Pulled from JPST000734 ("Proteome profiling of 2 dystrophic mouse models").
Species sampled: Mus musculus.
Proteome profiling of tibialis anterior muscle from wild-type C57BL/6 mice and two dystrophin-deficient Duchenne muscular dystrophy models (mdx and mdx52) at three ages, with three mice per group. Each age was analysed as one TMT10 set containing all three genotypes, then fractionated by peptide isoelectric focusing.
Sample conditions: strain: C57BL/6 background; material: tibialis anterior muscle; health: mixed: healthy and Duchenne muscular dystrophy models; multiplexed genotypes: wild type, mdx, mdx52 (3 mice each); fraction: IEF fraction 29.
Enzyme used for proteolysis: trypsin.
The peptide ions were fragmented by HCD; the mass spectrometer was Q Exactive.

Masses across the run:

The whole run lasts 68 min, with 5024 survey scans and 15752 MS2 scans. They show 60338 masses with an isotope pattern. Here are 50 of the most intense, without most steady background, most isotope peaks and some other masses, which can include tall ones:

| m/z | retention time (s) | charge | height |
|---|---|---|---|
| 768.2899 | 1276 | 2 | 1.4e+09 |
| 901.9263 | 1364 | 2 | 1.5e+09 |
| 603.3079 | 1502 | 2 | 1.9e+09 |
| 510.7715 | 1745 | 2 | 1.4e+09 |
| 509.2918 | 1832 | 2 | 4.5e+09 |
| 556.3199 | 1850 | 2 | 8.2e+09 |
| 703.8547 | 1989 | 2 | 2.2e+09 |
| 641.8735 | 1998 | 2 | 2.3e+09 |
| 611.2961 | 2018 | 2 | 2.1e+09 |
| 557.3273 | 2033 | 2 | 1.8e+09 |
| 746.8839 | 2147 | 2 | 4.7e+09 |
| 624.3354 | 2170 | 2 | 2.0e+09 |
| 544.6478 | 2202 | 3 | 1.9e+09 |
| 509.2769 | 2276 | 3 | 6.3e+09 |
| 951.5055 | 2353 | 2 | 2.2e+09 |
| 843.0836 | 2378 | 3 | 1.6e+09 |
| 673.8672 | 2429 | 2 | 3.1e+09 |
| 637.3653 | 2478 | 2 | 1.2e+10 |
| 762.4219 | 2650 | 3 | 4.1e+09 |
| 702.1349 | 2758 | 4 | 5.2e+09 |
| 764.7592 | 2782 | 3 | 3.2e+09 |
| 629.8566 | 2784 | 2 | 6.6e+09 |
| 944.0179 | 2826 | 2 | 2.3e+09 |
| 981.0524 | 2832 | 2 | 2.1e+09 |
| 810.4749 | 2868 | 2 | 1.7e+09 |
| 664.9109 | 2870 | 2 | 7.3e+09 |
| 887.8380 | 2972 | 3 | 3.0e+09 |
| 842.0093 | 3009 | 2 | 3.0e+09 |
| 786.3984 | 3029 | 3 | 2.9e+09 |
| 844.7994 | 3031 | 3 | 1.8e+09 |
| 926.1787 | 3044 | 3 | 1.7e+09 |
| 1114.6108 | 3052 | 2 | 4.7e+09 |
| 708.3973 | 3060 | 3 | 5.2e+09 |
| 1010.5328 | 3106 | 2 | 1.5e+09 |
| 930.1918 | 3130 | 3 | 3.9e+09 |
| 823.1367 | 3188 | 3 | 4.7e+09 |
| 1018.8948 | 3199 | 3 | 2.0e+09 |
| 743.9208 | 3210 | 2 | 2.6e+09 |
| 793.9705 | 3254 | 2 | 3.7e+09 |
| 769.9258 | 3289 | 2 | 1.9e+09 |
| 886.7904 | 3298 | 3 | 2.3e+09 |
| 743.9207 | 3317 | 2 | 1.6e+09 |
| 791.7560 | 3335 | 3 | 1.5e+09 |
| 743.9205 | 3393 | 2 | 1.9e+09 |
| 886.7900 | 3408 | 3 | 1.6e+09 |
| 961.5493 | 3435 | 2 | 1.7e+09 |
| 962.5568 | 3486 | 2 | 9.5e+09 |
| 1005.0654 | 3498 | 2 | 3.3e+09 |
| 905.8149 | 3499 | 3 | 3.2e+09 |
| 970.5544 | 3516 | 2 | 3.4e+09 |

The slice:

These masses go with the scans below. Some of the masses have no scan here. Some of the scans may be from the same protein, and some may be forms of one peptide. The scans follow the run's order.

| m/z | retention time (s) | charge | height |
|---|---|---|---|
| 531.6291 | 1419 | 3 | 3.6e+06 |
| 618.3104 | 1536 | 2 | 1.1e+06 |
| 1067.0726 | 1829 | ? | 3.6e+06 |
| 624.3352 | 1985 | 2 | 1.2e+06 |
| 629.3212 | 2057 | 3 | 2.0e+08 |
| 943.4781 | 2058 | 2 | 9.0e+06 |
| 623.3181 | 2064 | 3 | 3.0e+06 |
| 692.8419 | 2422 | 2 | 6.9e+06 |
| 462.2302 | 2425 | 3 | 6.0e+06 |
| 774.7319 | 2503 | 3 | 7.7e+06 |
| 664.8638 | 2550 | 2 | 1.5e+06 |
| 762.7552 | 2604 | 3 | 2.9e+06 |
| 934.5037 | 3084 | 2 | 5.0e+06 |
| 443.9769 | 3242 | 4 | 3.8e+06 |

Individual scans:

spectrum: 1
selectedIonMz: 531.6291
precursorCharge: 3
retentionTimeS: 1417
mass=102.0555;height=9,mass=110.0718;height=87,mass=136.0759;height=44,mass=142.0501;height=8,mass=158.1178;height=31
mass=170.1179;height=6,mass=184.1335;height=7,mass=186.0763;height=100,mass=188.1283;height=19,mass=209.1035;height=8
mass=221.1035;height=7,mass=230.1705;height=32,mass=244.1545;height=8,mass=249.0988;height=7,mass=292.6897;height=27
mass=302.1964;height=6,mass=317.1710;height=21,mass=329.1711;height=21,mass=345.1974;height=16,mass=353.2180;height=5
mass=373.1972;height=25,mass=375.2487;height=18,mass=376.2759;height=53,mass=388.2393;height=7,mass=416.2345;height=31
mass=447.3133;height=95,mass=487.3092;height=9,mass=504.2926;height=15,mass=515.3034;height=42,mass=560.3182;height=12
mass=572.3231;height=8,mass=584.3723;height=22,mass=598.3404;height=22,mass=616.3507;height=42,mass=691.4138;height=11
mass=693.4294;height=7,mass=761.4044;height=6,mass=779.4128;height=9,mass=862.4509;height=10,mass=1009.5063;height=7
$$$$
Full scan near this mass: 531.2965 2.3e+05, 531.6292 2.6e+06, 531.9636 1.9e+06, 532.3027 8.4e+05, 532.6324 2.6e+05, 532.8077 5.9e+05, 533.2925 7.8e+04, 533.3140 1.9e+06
First choice: [TMT6plex]-DAVTYTEHAK[TMT6plex] - 99%
Source protein: Histone H4 (H4c1, P62806)
Fragment matches: y1 at 376.2759; y2 at 447.3133; y3 at 584.3723; y3²⁺ at 292.6897; b1 at 345.1974; b2 at 416.2345; b3 at 515.3034; b4 at 616.3507; b5 at 779.4128; b7 at 1009.5063; b4-H2O at 598.3404; b5-H2O at 761.4044; b6-H2O at 862.4509; a2 at 388.2393; a3 at 487.3092; internal-HA at 209.1035; imm(E) at 102.0555; imm(H) at 110.0718; imm(Y) at 136.0759; tag ion at 230.1705

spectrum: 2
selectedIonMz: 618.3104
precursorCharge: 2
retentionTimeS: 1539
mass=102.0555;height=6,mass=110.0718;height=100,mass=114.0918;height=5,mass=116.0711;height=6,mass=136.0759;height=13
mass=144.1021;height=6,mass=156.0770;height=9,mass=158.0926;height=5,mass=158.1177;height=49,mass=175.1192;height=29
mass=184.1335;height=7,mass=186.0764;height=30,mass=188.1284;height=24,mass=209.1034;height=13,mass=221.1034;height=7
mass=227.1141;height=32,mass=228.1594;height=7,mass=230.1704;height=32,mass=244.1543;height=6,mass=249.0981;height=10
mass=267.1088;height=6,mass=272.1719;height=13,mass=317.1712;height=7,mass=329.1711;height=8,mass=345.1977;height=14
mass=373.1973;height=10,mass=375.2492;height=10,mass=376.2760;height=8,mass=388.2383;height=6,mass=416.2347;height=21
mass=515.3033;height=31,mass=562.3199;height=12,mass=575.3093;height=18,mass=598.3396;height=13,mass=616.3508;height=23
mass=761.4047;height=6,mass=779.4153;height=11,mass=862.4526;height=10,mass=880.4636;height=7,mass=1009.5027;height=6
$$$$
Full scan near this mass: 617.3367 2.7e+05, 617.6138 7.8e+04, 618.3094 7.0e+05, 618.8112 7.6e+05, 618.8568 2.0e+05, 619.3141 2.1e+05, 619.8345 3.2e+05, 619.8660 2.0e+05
Relative to scan 1, this peptide measures about 357.26 Da lighter. Shared peaks include that scan's b1, b2, b3, b4, b5 and b7. Moved by the same mass: scan 1's y3 to 227.1141 (y2 here).
First choice: [TMT6plex]-DAVTYTEHA - 99%
Source protein: Histone H4 (H4c1, P62806)
Fragment matches: y2 at 227.1141; b1 at 345.1977; b2 at 416.2347; b3 at 515.3033; b4 at 616.3508; b5 at 779.4153; b6 at 880.4636; b7 at 1009.5027; y2-H2O at 209.1034; b4-H2O at 598.3396; b5-H2O at 761.4047; b6-H2O at 862.4526; a2 at 388.2383; internal-EH-H2O at 249.0981; internal-EH at 267.1088; imm(E) at 102.0555; imm(H) at 110.0718; imm(Y) at 136.0759; tag ion at 230.1704

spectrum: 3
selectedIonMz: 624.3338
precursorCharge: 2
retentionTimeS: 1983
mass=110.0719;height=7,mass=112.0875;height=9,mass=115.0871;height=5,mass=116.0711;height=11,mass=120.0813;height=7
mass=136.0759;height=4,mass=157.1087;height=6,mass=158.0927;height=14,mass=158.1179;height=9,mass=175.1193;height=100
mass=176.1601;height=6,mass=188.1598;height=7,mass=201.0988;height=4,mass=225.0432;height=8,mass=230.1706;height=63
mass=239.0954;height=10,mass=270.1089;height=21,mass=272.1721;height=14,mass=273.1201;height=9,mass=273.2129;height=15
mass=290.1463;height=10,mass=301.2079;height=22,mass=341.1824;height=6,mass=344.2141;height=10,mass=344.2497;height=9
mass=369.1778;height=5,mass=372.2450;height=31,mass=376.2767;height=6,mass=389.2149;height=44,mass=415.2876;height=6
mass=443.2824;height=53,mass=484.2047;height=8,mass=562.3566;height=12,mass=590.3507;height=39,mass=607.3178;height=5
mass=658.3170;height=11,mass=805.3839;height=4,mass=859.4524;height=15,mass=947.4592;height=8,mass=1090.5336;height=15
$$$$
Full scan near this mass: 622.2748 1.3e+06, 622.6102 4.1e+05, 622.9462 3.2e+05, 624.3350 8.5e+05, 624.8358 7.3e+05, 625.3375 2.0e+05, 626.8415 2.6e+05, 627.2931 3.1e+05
First choice: [TMT6plex]-AAAFPGDVDR - 99%
Source protein: Glycogen phosphorylase, muscle form (Pygm, Q9WUB3)
Fragment matches: y1 at 175.1193; y2 at 290.1463; y3 at 389.2149; y6 at 658.3170; y7 at 805.3839; y9 at 947.4592; b1 at 301.2079; b2 at 372.2450; b3 at 443.2824; b4 at 590.3507; b7 at 859.4524; y1-H2O at 157.1087; y1-NH3 at 158.0927; y2-NH3 at 273.1201; a1 at 273.2129; a2 at 344.2497; a3 at 415.2876; a4 at 562.3566; internal-PGD at 270.1089; internal-PGDV at 369.1778; internal-PGDVD at 484.2047; imm(R-NH3) at 112.0875; imm(F) at 120.0813; tag ion at 230.1706

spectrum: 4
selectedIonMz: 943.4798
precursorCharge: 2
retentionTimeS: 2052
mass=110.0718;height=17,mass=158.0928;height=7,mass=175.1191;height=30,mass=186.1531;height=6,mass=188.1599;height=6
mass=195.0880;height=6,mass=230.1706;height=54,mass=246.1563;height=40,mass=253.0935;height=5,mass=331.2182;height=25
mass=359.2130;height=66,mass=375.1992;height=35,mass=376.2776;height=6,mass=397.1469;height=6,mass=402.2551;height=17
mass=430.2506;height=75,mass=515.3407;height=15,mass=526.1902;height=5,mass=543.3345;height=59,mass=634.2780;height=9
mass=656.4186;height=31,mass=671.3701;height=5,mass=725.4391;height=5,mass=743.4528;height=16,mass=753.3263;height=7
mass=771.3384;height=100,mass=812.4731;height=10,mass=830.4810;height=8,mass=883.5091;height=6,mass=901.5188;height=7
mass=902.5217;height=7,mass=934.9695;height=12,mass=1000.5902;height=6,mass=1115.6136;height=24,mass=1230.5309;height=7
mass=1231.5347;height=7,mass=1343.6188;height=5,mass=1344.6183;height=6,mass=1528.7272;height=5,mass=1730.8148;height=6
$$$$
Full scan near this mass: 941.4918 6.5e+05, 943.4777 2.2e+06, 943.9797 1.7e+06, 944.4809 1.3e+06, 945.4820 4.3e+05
First choice: [TMT6plex]-EALLSSAVDHGSDEAR - 99%
Source protein: T-complex protein 1 subunit beta (Cct2, P80314)
Fragment matches: y1 at 175.1191; y2 at 246.1563; y3 at 375.1992; y6 at 634.2780; y7 at 771.3384; y12 at 1230.5309; y13 at 1343.6188; b1 at 359.2130; b2 at 430.2506; b3 at 543.3345; b4 at 656.4186; b5 at 743.4528; b6 at 830.4810; b7 at 901.5188; b8 at 1000.5902; b9 at 1115.6136; y1-NH3 at 158.0928; y7-H2O at 753.3263; b5-H2O at 725.4391; b6-H2O at 812.4731; b7-H2O at 883.5091; a1 at 331.2182; a2 at 402.2551; a3 at 515.3407; prec-NH3²⁺ at 934.9695; internal-HG at 195.0880; internal-DH at 253.0935; internal-DHGS at 397.1469; imm(H) at 110.0718; tag ion at 230.1706; b7 13C at 902.5217; y12 13C at 1231.5347; y13 13C at 1344.6183

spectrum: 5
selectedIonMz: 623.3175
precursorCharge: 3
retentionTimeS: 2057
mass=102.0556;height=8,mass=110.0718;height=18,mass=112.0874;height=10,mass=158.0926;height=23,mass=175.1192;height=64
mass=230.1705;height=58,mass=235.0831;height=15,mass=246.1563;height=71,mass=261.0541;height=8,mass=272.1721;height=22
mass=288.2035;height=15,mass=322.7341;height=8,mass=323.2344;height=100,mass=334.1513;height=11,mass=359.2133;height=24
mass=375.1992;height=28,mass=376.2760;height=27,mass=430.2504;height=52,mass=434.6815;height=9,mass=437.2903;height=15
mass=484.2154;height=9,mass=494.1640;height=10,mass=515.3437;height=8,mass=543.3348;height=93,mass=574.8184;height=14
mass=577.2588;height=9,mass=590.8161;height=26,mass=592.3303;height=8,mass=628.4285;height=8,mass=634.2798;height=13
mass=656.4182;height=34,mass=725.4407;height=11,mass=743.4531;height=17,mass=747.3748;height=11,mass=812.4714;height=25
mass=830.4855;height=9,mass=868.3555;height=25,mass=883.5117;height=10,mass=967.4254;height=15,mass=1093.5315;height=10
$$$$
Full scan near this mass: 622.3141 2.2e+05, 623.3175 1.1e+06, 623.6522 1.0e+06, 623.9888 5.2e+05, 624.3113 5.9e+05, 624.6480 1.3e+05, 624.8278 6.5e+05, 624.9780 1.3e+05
Relative to scan 4, this peptide measures about 18.01 Da lighter. Shared peaks include scan 4's b3, b4, b5, b6, y1, y2, y3 and y6.
First choice: [TMT6plex]-EALLSSAVD[Dehydrated]HGSDEAR - 90%
Source protein: T-complex protein 1 subunit beta (Cct2, P80314)
Fragment matches: y1 at 175.1192; y2 at 246.1563; y3 at 375.1992; y5 at 577.2588; y6 at 634.2798; y8 at 868.3555; y8²⁺ at 434.6815; y9 at 967.4254; y9²⁺ at 484.2154; b1 at 359.2133; b2 at 430.2504; b3 at 543.3348; b4 at 656.4182; b5 at 743.4531; b6 at 830.4855; b13²⁺ at 747.3748; y1-NH3 at 158.0926; b5-H2O at 725.4407; b6-H2O at 812.4714; b7-H2O at 883.5117; a3 at 515.3437; a4 at 628.4285; internal-D[Dehydrated]H at 235.0831; internal-VD[Dehydrated]H at 334.1513; imm(E) at 102.0556; imm(H) at 110.0718; imm(R-NH3) at 112.0874; tag ion at 230.1705

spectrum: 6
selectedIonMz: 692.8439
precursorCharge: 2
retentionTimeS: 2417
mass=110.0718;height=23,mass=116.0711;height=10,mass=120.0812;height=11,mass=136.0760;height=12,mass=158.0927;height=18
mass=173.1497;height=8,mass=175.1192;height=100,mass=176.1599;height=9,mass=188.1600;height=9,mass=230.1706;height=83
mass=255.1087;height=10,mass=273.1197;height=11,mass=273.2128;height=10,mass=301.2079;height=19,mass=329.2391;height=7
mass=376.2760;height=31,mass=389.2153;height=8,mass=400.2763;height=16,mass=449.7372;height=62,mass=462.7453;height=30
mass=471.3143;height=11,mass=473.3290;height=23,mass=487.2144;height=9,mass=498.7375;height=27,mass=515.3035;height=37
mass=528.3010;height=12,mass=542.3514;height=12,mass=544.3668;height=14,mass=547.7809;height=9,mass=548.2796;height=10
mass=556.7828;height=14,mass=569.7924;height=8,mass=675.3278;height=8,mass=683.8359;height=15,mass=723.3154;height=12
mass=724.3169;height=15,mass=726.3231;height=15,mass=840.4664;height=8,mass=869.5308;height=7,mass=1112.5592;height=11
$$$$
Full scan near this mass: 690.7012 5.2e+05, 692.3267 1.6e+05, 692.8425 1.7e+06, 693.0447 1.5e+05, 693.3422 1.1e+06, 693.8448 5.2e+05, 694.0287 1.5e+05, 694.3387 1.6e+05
First choice: [TMT6plex]-VAAAFPGDVDR plus a calcium ion in place of two protons (+37.947 Da), site not determined - 90%
Source protein: Glycogen phosphorylase, muscle form (Pygm, Q9WUB3)
Fragment matches: y1 at 175.1192; y3 at 389.2153; b1 at 329.2391; b2 at 400.2763; b3 at 471.3143; b4 at 542.3514; y1-NH3 at 158.0927; y2-NH3 at 273.1197; prec-H2O²⁺ at 683.8359; imm(F) at 120.0812; tag ion at 230.1706

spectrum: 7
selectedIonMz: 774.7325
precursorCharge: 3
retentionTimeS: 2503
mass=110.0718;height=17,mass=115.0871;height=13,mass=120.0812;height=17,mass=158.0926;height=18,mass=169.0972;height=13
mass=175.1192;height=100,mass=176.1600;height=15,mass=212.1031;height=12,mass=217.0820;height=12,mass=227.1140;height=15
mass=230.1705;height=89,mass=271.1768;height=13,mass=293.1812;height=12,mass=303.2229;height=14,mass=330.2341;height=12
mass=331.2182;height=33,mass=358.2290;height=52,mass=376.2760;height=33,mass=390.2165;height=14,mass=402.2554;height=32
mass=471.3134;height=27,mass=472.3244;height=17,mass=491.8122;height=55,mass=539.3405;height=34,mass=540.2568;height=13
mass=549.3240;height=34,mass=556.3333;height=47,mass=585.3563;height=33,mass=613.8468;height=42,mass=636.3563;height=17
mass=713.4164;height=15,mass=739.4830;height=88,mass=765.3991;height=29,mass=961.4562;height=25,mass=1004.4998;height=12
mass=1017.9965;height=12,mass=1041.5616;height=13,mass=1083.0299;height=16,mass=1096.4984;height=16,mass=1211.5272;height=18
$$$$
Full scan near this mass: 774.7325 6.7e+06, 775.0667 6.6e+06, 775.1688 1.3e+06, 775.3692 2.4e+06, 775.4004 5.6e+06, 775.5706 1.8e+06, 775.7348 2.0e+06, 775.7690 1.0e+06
First choice: [TMT6plex]-TAFSESEDDESRPAVALIR - 99%
Source protein: a variant or close relative of E3 ubiquitin-protein ligase HECTD1 (Hectd1, Q69ZR2)
Fragment matches: y1 at 175.1192; y4 at 472.3244; y7 at 739.4830; y9²⁺ at 491.8122; y10²⁺ at 556.3333; y11²⁺ at 613.8468; b1 at 331.2182; b2 at 402.2554; b3 at 549.3240; b4 at 636.3563; b5 at 765.3991; b8 at 1096.4984; b9 at 1211.5272; b16²⁺ at 961.4562; b17²⁺ at 1017.9965; y1-NH3 at 158.0926; y2-NH3 at 271.1768; a1 at 303.2229; internal-PA at 169.0972; internal-SE at 217.0820; imm(F) at 120.0812; tag ion at 230.1705

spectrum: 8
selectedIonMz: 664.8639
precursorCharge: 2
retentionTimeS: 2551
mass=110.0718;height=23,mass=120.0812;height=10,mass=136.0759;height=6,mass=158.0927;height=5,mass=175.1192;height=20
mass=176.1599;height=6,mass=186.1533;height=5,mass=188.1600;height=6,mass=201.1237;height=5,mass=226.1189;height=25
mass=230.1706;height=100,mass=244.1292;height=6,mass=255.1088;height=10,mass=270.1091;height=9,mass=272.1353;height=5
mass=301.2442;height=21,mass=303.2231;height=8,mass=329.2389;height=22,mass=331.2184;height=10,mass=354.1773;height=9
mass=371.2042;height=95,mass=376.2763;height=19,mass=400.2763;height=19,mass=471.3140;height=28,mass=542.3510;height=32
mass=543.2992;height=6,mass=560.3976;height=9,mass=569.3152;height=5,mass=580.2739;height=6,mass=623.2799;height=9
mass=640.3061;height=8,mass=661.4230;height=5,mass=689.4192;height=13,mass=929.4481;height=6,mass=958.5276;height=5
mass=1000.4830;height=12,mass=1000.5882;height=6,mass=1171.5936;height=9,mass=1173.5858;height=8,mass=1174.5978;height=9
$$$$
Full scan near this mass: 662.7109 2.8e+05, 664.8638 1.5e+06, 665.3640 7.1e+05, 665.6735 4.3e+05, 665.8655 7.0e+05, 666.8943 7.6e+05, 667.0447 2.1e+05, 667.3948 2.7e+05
Against scan 6, this peptide measures about 55.96 Da lighter. Recurring here: scan 6's b1, b2, b3, b4 and y1.
First choice: [TMT6plex]-VAAAFPGDVD[Dehydrated]R - 90%
Source protein: Glycogen phosphorylase, muscle form (Pygm, Q9WUB3)
Fragment matches: y1 at 175.1192; y2 at 272.1353; y3 at 371.2042; y6 at 640.3061; y9 at 929.4481; y10 at 1000.4830; b1 at 329.2389; b2 at 400.2763; b3 at 471.3140; b4 at 542.3510; b5 at 689.4192; b8 at 958.5276; y1-NH3 at 158.0927; y2-NH3 at 255.1088; y3-NH3 at 354.1773; y6-NH3 at 623.2799; a1 at 301.2442; a5 at 661.4230; internal-PGD at 270.1091; imm(F) at 120.0812; tag ion at 230.1706

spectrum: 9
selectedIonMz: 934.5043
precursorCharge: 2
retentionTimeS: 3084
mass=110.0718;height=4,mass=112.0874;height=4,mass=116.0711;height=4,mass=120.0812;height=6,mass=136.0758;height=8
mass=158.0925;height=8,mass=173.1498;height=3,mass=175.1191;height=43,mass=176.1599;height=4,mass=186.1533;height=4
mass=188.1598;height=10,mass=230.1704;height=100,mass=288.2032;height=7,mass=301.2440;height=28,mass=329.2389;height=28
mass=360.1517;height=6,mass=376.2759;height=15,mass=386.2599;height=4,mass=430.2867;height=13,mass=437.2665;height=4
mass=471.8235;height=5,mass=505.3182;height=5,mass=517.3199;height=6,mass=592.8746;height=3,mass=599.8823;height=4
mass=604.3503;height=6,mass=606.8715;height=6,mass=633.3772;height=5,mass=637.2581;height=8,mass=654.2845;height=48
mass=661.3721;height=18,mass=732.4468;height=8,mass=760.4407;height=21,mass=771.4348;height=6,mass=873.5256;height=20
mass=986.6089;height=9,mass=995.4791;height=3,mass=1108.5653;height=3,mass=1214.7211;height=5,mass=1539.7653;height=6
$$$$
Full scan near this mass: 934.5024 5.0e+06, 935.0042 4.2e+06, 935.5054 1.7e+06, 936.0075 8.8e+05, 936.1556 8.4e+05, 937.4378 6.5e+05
First choice: [TMT6plex]-VTSSGVLLLDNYSDR - 99%
Source protein: 3',5'-cyclic-AMP phosphodiesterase 4D (Pde4d, Q01063) (or a close relative)
Fragment matches: y1 at 175.1191; y5 at 654.2845; y8 at 995.4791; y9 at 1108.5653; y14 at 1539.7653; b1 at 329.2389; b2 at 430.2867; b3 at 517.3199; b4 at 604.3503; b5 at 661.3721; b6 at 760.4407; b7 at 873.5256; b8 at 986.6089; b10 at 1214.7211; y1-NH3 at 158.0925; y3-NH3 at 360.1517; y5-NH3 at 637.2581; a1 at 301.2440; a5 at 633.3772; a6 at 732.4468; imm(R-NH3) at 112.0874; imm(Y) at 136.0758; tag ion at 230.1704

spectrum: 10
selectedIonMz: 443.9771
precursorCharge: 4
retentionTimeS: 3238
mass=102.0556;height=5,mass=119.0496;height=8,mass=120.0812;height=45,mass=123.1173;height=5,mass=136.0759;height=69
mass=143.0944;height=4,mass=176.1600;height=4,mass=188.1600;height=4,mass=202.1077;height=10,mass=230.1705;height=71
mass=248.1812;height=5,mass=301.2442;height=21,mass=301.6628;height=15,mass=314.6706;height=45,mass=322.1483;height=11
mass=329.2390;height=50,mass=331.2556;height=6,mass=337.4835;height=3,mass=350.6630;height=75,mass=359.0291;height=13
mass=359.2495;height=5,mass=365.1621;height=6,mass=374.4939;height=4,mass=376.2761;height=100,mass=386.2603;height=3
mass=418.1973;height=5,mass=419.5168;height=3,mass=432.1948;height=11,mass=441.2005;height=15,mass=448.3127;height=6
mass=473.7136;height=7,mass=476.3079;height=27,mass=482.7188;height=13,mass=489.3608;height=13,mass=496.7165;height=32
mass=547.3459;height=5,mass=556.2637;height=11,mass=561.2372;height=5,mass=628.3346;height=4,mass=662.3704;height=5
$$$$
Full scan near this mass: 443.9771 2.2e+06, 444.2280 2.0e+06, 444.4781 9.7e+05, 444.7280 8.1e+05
First choice: no confident match

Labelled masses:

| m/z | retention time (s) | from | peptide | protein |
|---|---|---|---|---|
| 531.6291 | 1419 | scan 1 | [TMT6plex]-DAVTYTEHAK[TMT6plex] | H4c1 |
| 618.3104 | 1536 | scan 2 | [TMT6plex]-DAVTYTEHA | H4c1 |
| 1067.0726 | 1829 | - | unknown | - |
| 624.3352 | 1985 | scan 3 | [TMT6plex]-AAAFPGDVDR | Pygm |
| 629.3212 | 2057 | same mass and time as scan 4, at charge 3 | [TMT6plex]-EALLSSAVDHGSDEAR | Cct2 |
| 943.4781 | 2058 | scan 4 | [TMT6plex]-EALLSSAVDHGSDEAR | Cct2 |
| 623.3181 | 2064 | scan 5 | [TMT6plex]-EALLSSAVD[Dehydrated]HGSDEAR | Cct2 |
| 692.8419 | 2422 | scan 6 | [TMT6plex]-VAAAFPGDVDR with a calcium ion in place of two protons (+37.947 Da) (unlocalised) | Pygm |
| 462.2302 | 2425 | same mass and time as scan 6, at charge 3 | [TMT6plex]-VAAAFPGDVDR with a calcium ion in place of two protons (+37.947 Da) (unlocalised) | Pygm |
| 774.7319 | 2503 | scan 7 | [TMT6plex]-TAFSESEDDESRPAVALIR | a variant or close relative of Hectd1 |
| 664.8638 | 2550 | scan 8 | [TMT6plex]-VAAAFPGDVD[Dehydrated]R | Pygm |
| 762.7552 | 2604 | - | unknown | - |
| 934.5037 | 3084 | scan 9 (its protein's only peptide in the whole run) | [TMT6plex]-VTSSGVLLLDNYSDR | Pde4d (or a close relative) (rests on one peptide) |
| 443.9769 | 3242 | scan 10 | unknown | - |

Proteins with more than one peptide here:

- Scans 1 and 2: 2 peptides of Histone H4 (H4c1, P62806). These scans cover residues 69-78 of its 103 residues.
- Scans 3, 6 and 8: 2 peptides of Glycogen phosphorylase, muscle form (Pygm, Q9WUB3). These scans cover residues 415-425 of its 842 residues.